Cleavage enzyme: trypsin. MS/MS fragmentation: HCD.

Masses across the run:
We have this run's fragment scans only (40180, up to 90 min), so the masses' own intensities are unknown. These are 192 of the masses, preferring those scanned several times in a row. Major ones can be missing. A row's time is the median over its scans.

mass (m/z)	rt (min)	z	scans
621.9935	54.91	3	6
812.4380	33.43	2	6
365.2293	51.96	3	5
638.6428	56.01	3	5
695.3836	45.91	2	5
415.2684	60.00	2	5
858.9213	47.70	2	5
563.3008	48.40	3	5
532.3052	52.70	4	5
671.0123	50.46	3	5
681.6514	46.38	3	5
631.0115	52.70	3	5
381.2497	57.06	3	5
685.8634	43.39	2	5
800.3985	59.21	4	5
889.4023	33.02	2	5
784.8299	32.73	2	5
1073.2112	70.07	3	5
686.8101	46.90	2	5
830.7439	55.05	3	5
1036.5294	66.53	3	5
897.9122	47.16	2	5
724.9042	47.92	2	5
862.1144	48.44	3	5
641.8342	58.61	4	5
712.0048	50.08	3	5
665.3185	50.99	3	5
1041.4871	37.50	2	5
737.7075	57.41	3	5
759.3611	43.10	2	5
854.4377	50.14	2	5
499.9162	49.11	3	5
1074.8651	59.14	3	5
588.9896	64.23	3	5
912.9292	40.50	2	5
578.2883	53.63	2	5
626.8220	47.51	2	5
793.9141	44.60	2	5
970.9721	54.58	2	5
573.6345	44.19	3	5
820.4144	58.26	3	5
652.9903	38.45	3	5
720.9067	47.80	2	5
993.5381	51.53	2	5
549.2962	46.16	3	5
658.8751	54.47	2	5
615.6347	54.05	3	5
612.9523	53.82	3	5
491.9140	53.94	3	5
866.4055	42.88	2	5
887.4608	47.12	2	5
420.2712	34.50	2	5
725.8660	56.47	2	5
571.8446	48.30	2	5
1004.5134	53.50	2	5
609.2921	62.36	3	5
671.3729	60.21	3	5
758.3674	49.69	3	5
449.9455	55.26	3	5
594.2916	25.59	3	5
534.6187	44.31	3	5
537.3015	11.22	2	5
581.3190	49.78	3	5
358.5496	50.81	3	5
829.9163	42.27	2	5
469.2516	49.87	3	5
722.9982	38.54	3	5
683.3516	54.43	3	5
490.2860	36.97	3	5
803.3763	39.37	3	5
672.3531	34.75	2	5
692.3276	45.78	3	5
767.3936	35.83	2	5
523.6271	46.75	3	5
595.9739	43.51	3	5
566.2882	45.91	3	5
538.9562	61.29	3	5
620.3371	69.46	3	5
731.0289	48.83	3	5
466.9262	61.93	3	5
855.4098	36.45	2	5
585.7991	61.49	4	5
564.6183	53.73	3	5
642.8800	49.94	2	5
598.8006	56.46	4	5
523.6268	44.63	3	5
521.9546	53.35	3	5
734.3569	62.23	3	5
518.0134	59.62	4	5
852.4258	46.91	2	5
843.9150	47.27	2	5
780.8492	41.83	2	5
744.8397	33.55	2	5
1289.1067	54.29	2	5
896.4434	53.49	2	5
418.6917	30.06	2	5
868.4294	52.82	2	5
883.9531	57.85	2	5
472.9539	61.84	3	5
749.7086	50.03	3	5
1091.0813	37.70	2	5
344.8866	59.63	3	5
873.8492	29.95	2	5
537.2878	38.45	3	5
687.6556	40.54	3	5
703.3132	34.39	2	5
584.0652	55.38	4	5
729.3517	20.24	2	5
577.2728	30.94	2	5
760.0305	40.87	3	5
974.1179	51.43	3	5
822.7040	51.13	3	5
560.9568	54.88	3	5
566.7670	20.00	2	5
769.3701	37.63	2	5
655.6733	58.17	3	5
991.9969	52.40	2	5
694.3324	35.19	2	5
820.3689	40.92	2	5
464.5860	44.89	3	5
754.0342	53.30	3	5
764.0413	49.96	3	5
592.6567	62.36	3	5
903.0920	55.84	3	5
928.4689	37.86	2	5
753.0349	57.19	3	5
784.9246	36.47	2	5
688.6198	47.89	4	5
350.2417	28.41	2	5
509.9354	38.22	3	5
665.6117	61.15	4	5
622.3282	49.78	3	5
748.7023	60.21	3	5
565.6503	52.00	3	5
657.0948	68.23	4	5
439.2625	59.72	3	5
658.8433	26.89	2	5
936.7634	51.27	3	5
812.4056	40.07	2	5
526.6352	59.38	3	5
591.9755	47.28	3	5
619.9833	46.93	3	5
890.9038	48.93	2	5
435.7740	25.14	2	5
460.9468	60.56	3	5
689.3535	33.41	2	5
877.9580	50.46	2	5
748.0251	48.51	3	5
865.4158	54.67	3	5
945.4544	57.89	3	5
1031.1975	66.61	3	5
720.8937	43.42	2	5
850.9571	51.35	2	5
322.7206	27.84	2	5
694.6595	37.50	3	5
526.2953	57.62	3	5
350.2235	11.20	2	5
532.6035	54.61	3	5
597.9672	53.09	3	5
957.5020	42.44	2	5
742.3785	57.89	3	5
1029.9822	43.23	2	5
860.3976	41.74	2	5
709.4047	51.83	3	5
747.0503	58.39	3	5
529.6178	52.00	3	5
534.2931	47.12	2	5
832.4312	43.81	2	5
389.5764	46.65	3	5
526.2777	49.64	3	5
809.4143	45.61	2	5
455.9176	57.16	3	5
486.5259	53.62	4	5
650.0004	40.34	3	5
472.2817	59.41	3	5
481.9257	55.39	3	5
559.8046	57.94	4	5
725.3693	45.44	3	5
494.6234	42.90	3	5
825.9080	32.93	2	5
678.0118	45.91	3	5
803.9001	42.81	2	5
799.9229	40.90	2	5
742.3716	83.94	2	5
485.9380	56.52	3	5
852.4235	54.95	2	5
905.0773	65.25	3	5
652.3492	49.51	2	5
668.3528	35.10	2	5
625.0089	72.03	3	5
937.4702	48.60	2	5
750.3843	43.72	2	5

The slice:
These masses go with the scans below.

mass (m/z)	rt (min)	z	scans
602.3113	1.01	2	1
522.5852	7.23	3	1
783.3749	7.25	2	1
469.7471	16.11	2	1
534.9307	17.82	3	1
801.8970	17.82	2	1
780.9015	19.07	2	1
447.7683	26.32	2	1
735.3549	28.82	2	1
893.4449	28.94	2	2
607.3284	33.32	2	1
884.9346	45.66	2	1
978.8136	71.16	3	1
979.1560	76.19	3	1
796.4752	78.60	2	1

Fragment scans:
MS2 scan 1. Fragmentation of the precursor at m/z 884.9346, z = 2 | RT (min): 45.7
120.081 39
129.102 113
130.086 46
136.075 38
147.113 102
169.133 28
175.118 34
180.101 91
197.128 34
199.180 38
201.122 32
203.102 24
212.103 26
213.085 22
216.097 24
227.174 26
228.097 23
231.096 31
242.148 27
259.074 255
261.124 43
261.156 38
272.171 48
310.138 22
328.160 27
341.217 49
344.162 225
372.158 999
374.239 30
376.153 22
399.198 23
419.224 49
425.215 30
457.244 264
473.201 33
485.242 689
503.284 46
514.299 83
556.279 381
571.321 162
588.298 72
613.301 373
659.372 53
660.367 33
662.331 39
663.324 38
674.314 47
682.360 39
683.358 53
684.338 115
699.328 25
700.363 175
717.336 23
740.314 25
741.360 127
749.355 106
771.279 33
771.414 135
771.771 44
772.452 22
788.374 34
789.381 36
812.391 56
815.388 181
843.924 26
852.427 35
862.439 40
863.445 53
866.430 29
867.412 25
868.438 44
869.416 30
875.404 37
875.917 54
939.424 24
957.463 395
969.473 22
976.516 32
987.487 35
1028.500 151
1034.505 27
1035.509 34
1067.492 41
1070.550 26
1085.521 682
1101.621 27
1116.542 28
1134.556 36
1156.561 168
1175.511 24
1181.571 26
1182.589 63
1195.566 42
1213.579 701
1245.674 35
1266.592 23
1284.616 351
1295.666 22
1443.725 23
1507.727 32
Call: [-17.0265]-QM[+15.9949]LLAGAGAAADEGGPNVK
ID confidence: 0.99
Marked peaks:
129.102 y1-H2O
130.086 y1-NH3
147.113 y1
199.180 int LL-CO
212.103 int PN
227.174 int LL
242.148 int LAG
259.074 b2
344.162 a3
372.158 b3
457.244 a4
485.242 b4
514.299 y5
556.279 b5
571.321 y6
613.301 b6
684.338 b7
700.363 y7
741.360 b8
812.391 b9
815.388 y8
875.917 prec-H2O++
957.463 y10
1028.500 y11
1085.521 y12
1156.561 y13
1195.566 y14-H2O
1213.579 y14
1284.616 y15
Further peaks fit a co-eluting peptide: IM[+15.9949]DM[+15.9949]GSGTGLLGVELNK [z=2] - b2 261.124, y2 261.156, y3 374.239, b3 376.153, y4 503.284, y6 659.372, y7 772.452

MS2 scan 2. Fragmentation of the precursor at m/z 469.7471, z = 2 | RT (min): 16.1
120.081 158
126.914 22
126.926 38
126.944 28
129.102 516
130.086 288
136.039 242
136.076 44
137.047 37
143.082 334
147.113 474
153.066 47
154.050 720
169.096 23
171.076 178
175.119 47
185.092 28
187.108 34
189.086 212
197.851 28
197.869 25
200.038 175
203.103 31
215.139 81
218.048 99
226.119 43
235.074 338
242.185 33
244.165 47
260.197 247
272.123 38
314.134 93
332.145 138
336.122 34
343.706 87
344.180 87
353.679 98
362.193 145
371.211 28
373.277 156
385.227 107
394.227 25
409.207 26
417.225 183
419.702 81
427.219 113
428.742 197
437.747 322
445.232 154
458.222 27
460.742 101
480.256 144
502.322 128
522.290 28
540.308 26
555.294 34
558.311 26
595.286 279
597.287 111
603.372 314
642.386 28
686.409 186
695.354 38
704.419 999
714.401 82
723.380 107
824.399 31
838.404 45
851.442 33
Call: SM[+15.9949]TTELLK
ID confidence: 0.99
Marked peaks:
129.102 y1-H2O
130.086 y1-NH3
147.113 y1
171.076 b2-CH4SO
235.074 b2
242.185 y2-H2O
260.197 y2
272.123 b3-CH4SO
314.134 int TTE-H2O
332.145 int TTE
336.122 b3
343.706 y6-H2O++
344.180 int TEL
373.277 y3
417.225 y7-H2O++
437.747 prec-CH4SO++
445.232 int TTEL
460.742 prec-H2O++
502.322 y4
603.372 y5
686.409 y6-H2O
704.419 y6
851.442 y7

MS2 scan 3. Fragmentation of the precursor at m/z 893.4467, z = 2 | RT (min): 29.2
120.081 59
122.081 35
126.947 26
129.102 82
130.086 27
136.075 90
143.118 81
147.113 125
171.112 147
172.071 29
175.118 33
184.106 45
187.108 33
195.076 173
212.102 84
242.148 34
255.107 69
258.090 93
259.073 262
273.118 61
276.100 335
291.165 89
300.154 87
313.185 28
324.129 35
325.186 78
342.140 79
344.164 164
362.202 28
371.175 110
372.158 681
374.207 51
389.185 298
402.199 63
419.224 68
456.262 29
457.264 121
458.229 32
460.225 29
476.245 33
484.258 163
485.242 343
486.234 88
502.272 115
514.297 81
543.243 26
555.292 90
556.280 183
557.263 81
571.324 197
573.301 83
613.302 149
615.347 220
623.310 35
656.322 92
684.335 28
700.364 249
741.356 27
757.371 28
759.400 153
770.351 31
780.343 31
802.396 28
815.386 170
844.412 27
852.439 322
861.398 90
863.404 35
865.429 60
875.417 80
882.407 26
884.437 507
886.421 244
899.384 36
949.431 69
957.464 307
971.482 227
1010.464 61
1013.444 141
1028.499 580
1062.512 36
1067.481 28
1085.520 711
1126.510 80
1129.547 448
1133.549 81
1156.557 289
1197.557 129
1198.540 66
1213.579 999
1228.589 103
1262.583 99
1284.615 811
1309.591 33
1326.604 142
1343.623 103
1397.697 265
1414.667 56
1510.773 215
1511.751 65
Compared with scan 1, this peptide measures about 17.02 Da heavier. Recurring here: scan 1's y7, y8, y10, y11, y12, y13, y14 and y15. Moved by the same mass: scan 1's b2 to 276.100, b3 to 389.185, b4 to 502.272, b5 to 573.301.
Call: QM[+15.9949]LLAGAGAAADEGGPNVK
ID confidence: 0.99
Marked peaks:
129.102 y1-H2O
130.086 y1-NH3
147.113 y1
212.102 b2-CH4SO
242.148 int LAG
258.090 b2-H2O
259.073 b2-NH3
276.100 b2
313.185 int LAGA
325.186 b3-CH4SO
371.175 b3-H2O
372.158 b3-NH3
374.207 int M[+15.9949]LL
389.185 b3
484.258 b4-H2O
485.242 b4-NH3
502.272 b4
514.297 y5
555.292 b5-H2O
556.280 b5-NH3
571.324 y6
573.301 b5
613.302 b6-NH3
684.335 b7-NH3
700.364 y7
741.356 b8-NH3
815.386 y8
884.437 prec-H2O++
886.421 y9
957.464 y10
971.482 b11
1028.499 y11
1085.520 y12
1156.557 y13
1197.557 b13-H2O
1198.540 b13-NH3
1213.579 y14
1284.615 y15
1397.697 y16
1510.773 y17

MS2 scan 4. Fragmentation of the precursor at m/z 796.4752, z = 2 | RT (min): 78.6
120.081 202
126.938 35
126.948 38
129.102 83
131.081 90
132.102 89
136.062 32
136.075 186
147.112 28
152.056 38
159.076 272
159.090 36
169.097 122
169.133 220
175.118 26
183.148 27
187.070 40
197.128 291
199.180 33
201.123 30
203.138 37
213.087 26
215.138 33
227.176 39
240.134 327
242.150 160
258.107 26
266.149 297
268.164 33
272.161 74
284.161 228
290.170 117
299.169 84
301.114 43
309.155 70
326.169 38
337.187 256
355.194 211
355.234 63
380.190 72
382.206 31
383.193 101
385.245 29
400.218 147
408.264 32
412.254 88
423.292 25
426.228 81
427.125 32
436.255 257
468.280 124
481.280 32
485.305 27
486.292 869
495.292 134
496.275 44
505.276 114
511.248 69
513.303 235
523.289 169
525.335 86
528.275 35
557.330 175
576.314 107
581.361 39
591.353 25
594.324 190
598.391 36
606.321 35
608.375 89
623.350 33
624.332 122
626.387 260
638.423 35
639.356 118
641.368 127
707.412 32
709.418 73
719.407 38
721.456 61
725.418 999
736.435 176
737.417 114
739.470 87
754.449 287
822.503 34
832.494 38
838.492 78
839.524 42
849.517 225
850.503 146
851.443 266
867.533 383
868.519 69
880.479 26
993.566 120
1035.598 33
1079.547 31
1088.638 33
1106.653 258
Call: LQTGLQLIPAAPVSAL
ID confidence: 0.95
Marked peaks:
131.081 int TG-CO
132.102 y1
159.076 int TG
169.097 int PA
169.133 int PV-CO
197.128 int PV
199.180 int LI-CO
203.138 y2
227.176 int LI
240.134 int PAA
242.150 b2
266.149 int PVS-H2O
268.164 int APV
272.161 y3-H2O
284.161 int PVS
290.170 y3
299.169 int GLQ
326.169 b3-NH3
337.187 int PAAP
355.234 int LQL
382.206 b4-H2O
383.193 b4-NH3
400.218 b4
412.254 int GLQL
436.255 int PAAPV
468.280 y5-H2O
485.305 a5
486.292 y5
495.292 b5-H2O
496.275 b5-NH3
513.303 b5
523.289 int PAAPVS
557.330 y6
623.350 b6-H2O
624.332 b6-NH3
641.368 b6
707.412 y8-H2O
725.418 y8
736.435 b7-H2O
737.417 b7-NH3
754.449 b7
838.492 y9
849.517 b8-H2O
850.503 b8-NH3
867.533 b8
1088.638 b11-H2O
1106.653 b11

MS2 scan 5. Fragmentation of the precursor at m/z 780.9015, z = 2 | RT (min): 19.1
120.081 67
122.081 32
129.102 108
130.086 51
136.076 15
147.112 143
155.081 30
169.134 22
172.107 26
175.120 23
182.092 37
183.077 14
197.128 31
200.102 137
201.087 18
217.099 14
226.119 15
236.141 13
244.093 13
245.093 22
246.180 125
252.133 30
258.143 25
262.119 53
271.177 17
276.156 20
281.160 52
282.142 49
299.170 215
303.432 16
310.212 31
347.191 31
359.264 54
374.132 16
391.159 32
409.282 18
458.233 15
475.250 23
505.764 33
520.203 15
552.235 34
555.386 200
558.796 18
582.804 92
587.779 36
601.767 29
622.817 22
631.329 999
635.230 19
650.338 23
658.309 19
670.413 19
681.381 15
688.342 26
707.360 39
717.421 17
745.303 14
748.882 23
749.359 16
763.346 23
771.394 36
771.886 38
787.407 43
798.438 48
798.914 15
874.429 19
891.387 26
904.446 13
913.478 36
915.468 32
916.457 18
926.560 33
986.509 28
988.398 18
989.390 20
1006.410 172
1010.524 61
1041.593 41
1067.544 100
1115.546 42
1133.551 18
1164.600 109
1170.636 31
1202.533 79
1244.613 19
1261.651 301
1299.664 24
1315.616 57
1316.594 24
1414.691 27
Call: FNEEDKQDPVIVK
ID confidence: 0.99
Marked peaks:
120.081 Imm-F
129.102 y1-H2O
130.086 y1-NH3
147.112 y1
245.093 b2-NH3
246.180 y2
262.119 b2
310.212 int PVI
359.264 y3
374.132 b3-NH3
391.159 b3
409.282 int PVIV
520.203 b4
552.235 b9++
555.386 y5
601.767 b10++
635.230 b5
650.338 y11++
658.309 b11++
670.413 y6
707.360 y12++
771.886 prec-H2O++
891.387 b7
926.560 y8
988.398 b8-H2O
989.390 b8-NH3
1006.410 b8
1041.593 y9
1170.636 y10
1202.533 b10
1299.664 y11
1315.616 b11
1414.691 b12

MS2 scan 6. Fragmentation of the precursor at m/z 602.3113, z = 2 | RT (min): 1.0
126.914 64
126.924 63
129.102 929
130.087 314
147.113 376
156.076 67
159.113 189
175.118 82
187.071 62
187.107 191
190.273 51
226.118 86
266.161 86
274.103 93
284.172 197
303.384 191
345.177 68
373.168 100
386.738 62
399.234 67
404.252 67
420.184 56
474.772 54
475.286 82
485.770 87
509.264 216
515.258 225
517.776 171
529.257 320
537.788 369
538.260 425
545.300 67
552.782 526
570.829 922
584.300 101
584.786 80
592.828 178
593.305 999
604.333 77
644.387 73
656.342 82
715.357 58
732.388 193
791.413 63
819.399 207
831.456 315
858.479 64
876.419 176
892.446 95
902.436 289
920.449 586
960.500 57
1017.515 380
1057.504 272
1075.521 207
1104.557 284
Call: VSGEVQEAKEK
ID confidence: 0.90
Marked peaks:
129.102 y1-H2O
130.087 y1-NH3
147.113 y1
159.113 a2
187.071 int GE
187.107 b2
226.118 b3-H2O
274.103 int SGE
345.177 a4
373.168 b4
404.252 y3
475.286 y4
509.264 y9++
529.257 b10++
552.782 y10++
593.305 prec-H2O++
604.333 y5
715.357 y6-NH3
732.388 y6
831.456 y7
960.500 y8
1017.515 y9
1057.504 b10
1104.557 y10

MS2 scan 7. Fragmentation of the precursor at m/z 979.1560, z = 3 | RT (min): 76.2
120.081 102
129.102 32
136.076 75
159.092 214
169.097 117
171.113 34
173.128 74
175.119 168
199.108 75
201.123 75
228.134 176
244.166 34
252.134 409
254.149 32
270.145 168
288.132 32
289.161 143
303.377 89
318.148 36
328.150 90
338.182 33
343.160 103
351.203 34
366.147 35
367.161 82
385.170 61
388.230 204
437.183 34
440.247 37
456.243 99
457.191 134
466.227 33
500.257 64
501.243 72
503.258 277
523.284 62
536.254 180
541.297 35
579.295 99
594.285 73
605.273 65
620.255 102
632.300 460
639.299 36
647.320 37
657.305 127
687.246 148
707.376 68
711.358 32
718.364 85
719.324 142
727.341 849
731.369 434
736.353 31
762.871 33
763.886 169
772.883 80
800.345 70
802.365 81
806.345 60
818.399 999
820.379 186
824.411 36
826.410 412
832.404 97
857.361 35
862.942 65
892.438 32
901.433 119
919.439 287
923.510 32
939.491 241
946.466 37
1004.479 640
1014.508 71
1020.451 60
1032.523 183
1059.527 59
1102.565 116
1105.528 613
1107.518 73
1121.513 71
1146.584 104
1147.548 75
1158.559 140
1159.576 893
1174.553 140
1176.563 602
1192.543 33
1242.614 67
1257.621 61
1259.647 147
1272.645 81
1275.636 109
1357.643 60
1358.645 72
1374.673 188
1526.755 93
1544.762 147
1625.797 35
Call: LSPTEEYVLNLDPATVSTWSVEDVNR via the M+1 peak
ID confidence: 0.99
Marked peaks:
136.076 Imm-Y
159.092 Imm-W
169.097 int PA
171.113 int PT-CO
173.128 a2
175.119 y1
199.108 int PT
201.123 b2
228.134 int LN
252.134 y4++
270.145 int PAT
288.132 int TW
289.161 y2
328.150 int PTE
343.160 int NLD
385.170 int DPAT
388.230 y3
456.243 int LNLD
457.191 int PTEE
503.258 y4
620.255 int PTEEY
632.300 y5
639.299 b6-H2O
657.305 b6
719.324 int PTEEYV
731.369 y6
802.365 b7-H2O
818.399 y7
820.379 b7
901.433 b8-H2O
919.439 b8
1004.479 y8
1014.508 b9-H2O
1032.523 b9
1105.528 y9
1174.553 y10-H2O
1192.543 y10
1242.614 b11-NH3
1259.647 b11
1357.643 b12-NH3
1358.645 y24-H2O++
1374.673 b12
1625.797 b15-H2O

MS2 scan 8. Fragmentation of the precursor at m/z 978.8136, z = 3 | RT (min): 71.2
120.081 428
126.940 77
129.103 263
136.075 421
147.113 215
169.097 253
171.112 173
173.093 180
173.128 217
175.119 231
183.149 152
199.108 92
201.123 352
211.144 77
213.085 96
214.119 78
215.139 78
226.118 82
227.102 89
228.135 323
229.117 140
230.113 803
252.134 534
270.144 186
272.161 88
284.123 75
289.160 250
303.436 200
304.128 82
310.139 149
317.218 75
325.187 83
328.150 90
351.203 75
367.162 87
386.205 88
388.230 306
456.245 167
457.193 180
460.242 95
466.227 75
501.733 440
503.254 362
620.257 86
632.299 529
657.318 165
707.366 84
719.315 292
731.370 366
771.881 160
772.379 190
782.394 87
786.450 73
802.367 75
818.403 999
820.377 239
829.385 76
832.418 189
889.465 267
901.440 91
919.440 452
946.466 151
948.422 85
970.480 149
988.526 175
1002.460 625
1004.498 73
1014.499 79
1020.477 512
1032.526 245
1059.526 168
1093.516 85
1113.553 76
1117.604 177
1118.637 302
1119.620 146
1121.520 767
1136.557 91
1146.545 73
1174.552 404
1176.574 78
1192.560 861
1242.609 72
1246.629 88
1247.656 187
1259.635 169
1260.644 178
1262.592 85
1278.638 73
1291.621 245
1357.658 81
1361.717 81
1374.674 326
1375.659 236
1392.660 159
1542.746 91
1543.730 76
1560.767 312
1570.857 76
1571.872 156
Call: LSPTEEYVLNLDPATVSTWSVEDVNR
ID confidence: 0.99
Marked peaks:
136.075 Imm-Y
169.097 int PA
171.112 int PT-CO
173.093 int AT
173.128 a2
175.119 y1
199.108 int PT
201.123 b2
213.085 int DP
214.119 int VN
228.135 int LN
229.117 int LD
252.134 y4++
270.144 int PAT
272.161 int ATV
284.123 int DPA
289.160 y2
310.139 int PTE-H2O
328.150 int PTE
388.230 y3
456.245 int LNLD
457.193 int PTEE
503.254 y4
620.257 int PTEEY
632.299 y5
657.318 b6
731.370 y6
771.881 y14-H2O++
772.379 y14-NH3++
802.367 b7-H2O
818.403 y7
820.377 b7
829.385 y15-H2O++
901.440 b8-H2O
919.440 b8
1004.498 y8
1014.499 b9-H2O
1032.526 b9
1174.552 y10-H2O
1192.560 y10
1242.609 b11-NH3
1259.635 b11
1260.644 b11 13C
1291.621 y11
1357.658 b12-NH3
1374.674 b12
1375.659 y12-NH3
1392.660 y12
1542.746 b14
1543.730 y14-NH3
1560.767 y14

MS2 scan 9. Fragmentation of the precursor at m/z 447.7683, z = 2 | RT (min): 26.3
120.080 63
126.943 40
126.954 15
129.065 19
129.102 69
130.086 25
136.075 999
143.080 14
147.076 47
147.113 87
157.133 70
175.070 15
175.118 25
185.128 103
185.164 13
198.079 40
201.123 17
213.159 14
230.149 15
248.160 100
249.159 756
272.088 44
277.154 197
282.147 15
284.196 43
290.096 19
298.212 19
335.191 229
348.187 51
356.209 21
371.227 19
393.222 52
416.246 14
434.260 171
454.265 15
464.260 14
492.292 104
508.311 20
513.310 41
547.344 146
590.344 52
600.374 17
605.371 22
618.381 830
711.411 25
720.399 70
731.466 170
Call: YLAIVSTK
ID confidence: 0.99
Marked peaks:
129.102 y1-H2O
130.086 y1-NH3
136.075 Imm-Y
147.113 y1
157.133 int LA-CO
185.128 int LA
185.164 int IV-CO
213.159 int IV
230.149 y2-H2O
248.160 y2
249.159 a2
277.154 b2
284.196 int AIV
298.212 int LAI
335.191 y3
348.187 b3
371.227 int AIVS
416.246 y4-H2O
434.260 y4
547.344 y5
600.374 y6-H2O
618.381 y6
731.466 y7

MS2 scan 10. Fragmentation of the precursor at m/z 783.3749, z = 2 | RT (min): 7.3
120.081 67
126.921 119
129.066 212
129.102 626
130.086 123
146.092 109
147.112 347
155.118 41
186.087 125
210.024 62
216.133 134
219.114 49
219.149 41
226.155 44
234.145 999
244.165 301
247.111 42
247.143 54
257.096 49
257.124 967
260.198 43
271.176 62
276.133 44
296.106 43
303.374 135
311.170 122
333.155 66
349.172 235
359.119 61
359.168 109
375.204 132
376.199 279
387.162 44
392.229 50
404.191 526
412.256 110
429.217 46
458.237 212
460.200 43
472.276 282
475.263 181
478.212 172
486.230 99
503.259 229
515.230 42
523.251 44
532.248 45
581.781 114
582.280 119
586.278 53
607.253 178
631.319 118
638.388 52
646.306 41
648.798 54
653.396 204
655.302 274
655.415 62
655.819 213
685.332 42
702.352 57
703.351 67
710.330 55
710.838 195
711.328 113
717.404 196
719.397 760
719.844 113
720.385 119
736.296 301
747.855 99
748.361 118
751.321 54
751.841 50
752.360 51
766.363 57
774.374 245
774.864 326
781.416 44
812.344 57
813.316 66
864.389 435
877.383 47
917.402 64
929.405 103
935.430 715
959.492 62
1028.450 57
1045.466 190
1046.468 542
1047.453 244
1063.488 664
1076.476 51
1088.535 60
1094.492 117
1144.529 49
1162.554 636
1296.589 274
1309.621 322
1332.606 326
Call: AGQFVQAKEEEDSK
ID confidence: 0.99
Marked peaks:
120.081 Imm-F
129.066 b2
129.102 y1-H2O
130.086 y1-NH3
147.112 y1
186.087 int GQ
216.133 y2-H2O
219.149 int FV-CO
234.145 y2
247.143 int FV
257.124 b3
276.133 int QF
333.155 int GQF
349.172 y3
375.204 int QFV
376.199 a4
387.162 b4-NH3
404.191 b4
460.200 y4-H2O
475.263 a5
478.212 y4
486.230 b5-NH3
503.259 b5
532.248 y9++
581.781 y10++
582.280 y10++ 13C
607.253 y5
631.319 b6
646.306 y11-H2O++
685.332 b7-NH3
702.352 b7
710.838 y12-NH3++
736.296 y6
747.855 y13++
748.361 y13++ 13C
774.374 prec-H2O++
774.864 prec-NH3++
864.389 y7
935.430 y8
959.492 b9
1045.466 y9-H2O
1046.468 y9-NH3
1063.488 y9
1088.535 b10
1162.554 y10
1309.621 y11
1332.606 b12

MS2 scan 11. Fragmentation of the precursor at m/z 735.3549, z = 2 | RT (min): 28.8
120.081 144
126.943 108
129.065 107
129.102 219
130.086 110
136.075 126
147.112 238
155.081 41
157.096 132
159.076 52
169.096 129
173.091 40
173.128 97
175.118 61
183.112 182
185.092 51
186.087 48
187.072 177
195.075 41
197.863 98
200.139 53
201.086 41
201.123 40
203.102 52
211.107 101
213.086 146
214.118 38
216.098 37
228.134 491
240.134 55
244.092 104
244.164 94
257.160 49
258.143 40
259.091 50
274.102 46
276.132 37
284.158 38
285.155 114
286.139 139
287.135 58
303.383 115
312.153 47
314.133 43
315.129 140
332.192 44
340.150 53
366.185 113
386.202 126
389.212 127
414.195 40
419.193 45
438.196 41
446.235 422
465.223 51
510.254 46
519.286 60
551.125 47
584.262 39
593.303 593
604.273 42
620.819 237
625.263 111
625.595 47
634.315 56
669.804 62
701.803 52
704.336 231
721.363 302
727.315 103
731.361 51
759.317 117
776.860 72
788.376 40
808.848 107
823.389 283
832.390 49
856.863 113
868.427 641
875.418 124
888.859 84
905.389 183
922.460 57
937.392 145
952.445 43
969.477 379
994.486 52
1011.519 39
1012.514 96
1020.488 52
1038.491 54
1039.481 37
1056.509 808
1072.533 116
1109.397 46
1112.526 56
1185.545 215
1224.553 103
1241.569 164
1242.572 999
Call: GAVGESTFQFGGGQK
ID confidence: 0.99
Marked peaks:
120.081 Imm-F
129.065 b2
129.102 y1-H2O
130.086 y1-NH3
147.112 y1
157.096 int VG
159.076 int GE-CO
186.087 int GQ
187.072 int GE
200.139 a3
228.134 b3
257.160 y2-H2O
258.143 y2-NH3
274.102 int GES
276.132 int FQ
285.155 b4
286.139 int VGE
332.192 y3
386.202 a5
389.212 y4
414.195 b5
446.235 y5
584.262 b7-H2O
593.303 y6
704.336 y7-NH3
721.363 y7
868.427 y8
952.445 y9-NH3
969.477 y9
1038.491 y10-H2O
1039.481 y10-NH3
1056.509 y10
1185.545 y11
1224.553 y12-H2O
1242.572 y12

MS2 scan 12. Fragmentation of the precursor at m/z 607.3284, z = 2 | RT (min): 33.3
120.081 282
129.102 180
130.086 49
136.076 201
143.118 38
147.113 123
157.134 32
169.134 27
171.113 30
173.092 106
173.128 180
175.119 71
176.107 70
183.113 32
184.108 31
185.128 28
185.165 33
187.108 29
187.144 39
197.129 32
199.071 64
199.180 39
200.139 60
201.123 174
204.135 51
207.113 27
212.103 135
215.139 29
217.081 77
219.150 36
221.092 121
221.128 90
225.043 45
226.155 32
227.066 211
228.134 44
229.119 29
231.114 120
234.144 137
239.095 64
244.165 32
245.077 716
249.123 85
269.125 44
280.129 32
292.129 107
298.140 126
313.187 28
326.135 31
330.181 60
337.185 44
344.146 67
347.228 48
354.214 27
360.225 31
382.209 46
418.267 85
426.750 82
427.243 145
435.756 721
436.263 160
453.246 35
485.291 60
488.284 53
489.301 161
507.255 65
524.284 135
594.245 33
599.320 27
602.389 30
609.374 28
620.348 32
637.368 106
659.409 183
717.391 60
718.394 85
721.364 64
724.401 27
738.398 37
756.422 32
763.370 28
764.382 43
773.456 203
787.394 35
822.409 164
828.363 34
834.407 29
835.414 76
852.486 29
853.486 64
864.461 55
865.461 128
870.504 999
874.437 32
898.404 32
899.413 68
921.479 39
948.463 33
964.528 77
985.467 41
Call: EDVPNGLAAISK
ID confidence: 0.99
Marked peaks:
129.102 y1-H2O
130.086 y1-NH3
143.118 int GL-CO
147.113 y1
157.134 int LA-CO
169.134 int VP-CO
171.113 int GL
173.128 int IS-CO
183.113 int IS-H2O
184.108 int PN-CO
185.128 int LA
197.129 int VP
201.123 int IS
212.103 int PN
217.081 a2
227.066 b2-H2O
234.144 y2
245.077 b2
269.125 int PNG
313.187 int GLAA
326.135 b3-H2O
344.146 b3
347.228 y3
382.209 int PNGL
418.267 y4
426.750 y9-H2O++
427.243 y9-NH3++
435.756 y9++
453.246 int PNGLA
485.291 y10++
489.301 y5
524.284 int PNGLAA
594.245 b6-H2O
602.389 y6
659.409 y7
756.422 y8-NH3
773.456 y8
852.486 y9-H2O
853.486 y9-NH3
870.504 y9

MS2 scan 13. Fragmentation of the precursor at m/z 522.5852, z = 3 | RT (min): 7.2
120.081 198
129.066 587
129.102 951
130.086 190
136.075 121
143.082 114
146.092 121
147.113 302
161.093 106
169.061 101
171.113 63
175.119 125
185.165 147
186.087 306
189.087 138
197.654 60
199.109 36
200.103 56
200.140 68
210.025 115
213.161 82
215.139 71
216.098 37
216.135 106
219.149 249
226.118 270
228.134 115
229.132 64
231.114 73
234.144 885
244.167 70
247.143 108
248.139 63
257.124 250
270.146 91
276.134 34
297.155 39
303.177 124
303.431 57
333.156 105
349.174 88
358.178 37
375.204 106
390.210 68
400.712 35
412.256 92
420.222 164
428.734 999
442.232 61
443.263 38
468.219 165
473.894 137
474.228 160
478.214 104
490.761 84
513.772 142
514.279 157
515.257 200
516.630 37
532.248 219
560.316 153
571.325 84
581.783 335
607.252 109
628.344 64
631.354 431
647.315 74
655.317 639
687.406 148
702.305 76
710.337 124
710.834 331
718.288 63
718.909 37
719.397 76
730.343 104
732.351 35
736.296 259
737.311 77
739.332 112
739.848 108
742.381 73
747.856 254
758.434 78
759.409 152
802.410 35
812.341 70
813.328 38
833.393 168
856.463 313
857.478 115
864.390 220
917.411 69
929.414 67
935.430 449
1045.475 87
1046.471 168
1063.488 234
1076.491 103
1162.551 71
The same neutral mass as scan 10, at another charge and at about the same time. Recurring here: scan 10's y6, y7, y8, y9, y9++, y10, y10++ and y13++.
Call: AGQFVQAKEEEDSK
ID confidence: 0.99
Marked peaks:
120.081 Imm-F
129.066 b2
129.102 y1-H2O
130.086 y1-NH3
147.113 y1
186.087 int GQ
200.103 int QA
200.140 int AK
216.135 y2-H2O
219.149 int FV-CO
228.134 int VQ
229.132 a3
234.144 y2
247.143 int FV
248.139 int QF-CO
257.124 b3
276.134 int QF
333.156 int GQF
349.174 y3
375.204 int QFV
468.219 y8++
478.214 y4
532.248 y9++
581.783 y10++
607.252 y5
655.317 y11++
710.834 y12-NH3++
718.288 y6-H2O
736.296 y6
747.856 y13++
864.390 y7
917.411 y8-H2O
935.430 y8
1045.475 y9-H2O
1046.471 y9-NH3
1063.488 y9
1162.551 y10

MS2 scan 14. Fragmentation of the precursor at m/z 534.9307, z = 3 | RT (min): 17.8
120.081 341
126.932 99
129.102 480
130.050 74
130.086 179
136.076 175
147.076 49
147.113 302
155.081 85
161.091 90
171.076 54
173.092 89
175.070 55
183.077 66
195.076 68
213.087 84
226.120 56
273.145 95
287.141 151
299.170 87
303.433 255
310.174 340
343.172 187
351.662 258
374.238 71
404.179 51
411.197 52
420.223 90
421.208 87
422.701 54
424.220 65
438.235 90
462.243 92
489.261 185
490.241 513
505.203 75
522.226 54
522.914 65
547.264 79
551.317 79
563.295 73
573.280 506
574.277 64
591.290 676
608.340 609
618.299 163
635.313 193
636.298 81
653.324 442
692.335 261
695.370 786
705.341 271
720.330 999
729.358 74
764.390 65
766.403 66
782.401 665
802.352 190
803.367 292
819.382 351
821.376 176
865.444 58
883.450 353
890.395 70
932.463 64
Call: REGFTETSSGLQYK
ID confidence: 0.99
Marked peaks:
120.081 Imm-F
129.102 y1-H2O
130.086 y1-NH3
136.076 Imm-Y
147.076 y2-NH3++
147.113 y1
175.070 int SS
287.141 b5-H2O++
299.170 int GLQ
310.174 y2
343.172 b3
351.662 b6-H2O++
411.197 b7++
420.223 y3-H2O
421.208 y3-NH3
438.235 y3
462.243 a4
490.241 b4
551.317 y4
563.295 a5
573.280 b5-H2O
574.277 b11-H2O++
591.290 b5
608.340 y5
692.335 a6
695.370 y6
720.330 b6
764.390 y7-H2O
782.401 y7
803.367 b7-H2O
821.376 b7
865.444 y8-H2O
883.450 y8
890.395 b8-H2O

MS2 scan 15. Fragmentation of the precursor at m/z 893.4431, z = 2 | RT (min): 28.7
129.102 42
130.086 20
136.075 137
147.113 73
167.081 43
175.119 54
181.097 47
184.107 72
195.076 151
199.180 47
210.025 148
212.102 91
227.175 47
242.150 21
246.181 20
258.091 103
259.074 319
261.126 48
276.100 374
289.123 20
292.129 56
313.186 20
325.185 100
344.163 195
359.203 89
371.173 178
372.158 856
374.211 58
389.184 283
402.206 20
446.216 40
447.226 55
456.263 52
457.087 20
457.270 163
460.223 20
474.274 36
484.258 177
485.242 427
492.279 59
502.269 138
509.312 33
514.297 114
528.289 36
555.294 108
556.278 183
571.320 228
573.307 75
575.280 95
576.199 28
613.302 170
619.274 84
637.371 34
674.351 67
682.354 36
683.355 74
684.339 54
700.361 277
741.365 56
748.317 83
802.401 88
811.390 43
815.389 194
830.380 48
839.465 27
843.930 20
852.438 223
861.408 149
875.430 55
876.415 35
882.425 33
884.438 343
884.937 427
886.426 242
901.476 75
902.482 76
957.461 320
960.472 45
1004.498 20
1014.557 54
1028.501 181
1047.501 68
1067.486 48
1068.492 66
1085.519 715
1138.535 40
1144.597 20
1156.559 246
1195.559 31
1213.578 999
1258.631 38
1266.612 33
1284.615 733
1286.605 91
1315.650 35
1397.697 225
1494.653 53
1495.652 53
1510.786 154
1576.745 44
The same precursor as scan 3 and at about the same time. Shared peaks include that scan's y10, y11, y12, y13, y14, y15, y16 and y17.
Call: QM[+15.9949]LLAGAGAAADEGGPNVK
ID confidence: 0.99
Marked peaks:
129.102 y1-H2O
130.086 y1-NH3
147.113 y1
199.180 int LL-CO
212.102 b2-CH4SO
227.175 int LL
242.150 int LAG
246.181 y2
258.091 b2-H2O
259.074 b2-NH3
261.126 int M[+15.9949]L
276.100 b2
313.186 int LAGA
325.185 b3-CH4SO
371.173 b3-H2O
372.158 b3-NH3
374.211 int M[+15.9949]LL
389.184 b3
474.274 a4
484.258 b4-H2O
485.242 b4-NH3
502.269 b4
514.297 y5
555.294 b5-H2O
556.278 b5-NH3
571.320 y6
573.307 b5
613.302 b6-NH3
682.354 y7-H2O
683.355 b7-H2O
684.339 b7-NH3
700.361 y7
741.365 b8-NH3
815.389 y8
884.438 prec-H2O++
884.937 prec-NH3++
886.426 y9
957.461 y10
1028.501 y11
1068.492 y12-NH3
1085.519 y12
1138.535 y13-H2O
1156.559 y13
1195.559 y14-H2O
1213.578 y14
1266.612 y15-H2O
1284.615 y15
1397.697 y16
1510.786 y17

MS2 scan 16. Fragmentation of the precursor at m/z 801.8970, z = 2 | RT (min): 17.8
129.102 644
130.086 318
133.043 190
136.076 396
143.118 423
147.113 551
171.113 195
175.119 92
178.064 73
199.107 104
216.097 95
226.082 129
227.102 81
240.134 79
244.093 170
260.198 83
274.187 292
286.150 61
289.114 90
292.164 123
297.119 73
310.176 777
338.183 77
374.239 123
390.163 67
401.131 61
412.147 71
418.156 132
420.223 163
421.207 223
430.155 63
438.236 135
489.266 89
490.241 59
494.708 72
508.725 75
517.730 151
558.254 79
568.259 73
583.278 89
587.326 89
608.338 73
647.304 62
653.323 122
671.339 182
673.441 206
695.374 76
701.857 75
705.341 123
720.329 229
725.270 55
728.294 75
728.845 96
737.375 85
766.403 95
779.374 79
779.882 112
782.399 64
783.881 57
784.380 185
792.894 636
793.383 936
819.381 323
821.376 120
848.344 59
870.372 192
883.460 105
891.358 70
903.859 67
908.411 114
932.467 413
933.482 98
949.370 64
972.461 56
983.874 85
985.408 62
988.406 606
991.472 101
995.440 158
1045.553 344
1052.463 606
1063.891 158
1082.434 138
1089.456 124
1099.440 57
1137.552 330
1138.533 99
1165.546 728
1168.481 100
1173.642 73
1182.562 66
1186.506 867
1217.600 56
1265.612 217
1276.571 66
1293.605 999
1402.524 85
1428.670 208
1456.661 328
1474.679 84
Same neutral mass as scan 14, at another charge and at about the same time. Recurring here: scan 14's b7, y1, y2, y3, y5, y6, y7 and y8.
Call: REGFTETSSGLQYK
ID confidence: 0.90
Marked peaks:
129.102 y1-H2O
130.086 y1-NH3
136.076 Imm-Y
143.118 int GL-CO
147.113 y1
171.113 int GL
286.150 b2
292.164 y2-H2O
310.176 y2
420.223 y3-H2O
421.207 y3-NH3
438.236 y3
490.241 b4
517.730 b10-H2O++
583.278 b11++
608.338 y5
647.304 b12++
695.374 y6
720.329 b6
728.845 b13++
782.399 y7
792.894 prec-H2O++
793.383 prec-NH3++
821.376 b7
883.460 y8
908.411 b8
995.440 b9
1052.463 b10
1137.552 a11
1165.546 b11
1265.612 a12
1276.571 b12-NH3
1293.605 b12
1428.670 y13-H2O
1456.661 b13

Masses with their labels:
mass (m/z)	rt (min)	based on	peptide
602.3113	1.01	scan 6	VSGEVQEAKEK
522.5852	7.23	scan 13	AGQFVQAKEEEDSK
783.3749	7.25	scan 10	AGQFVQAKEEEDSK
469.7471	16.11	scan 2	SM[+15.9949]TTELLK
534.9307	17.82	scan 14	REGFTETSSGLQYK
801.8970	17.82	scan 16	REGFTETSSGLQYK
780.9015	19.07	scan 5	FNEEDKQDPVIVK
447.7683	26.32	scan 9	YLAIVSTK
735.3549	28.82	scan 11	GAVGESTFQFGGGQK
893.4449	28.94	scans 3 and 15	QM[+15.9949]LLAGAGAAADEGGPNVK
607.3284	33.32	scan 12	EDVPNGLAAISK
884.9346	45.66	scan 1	[-17.0265]-QM[+15.9949]LLAGAGAAADEGGPNVK
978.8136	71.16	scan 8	LSPTEEYVLNLDPATVSTWSVEDVNR
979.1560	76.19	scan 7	LSPTEEYVLNLDPATVSTWSVEDVNR via the M+1 peak
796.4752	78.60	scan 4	LQTGLQLIPAAPVSAL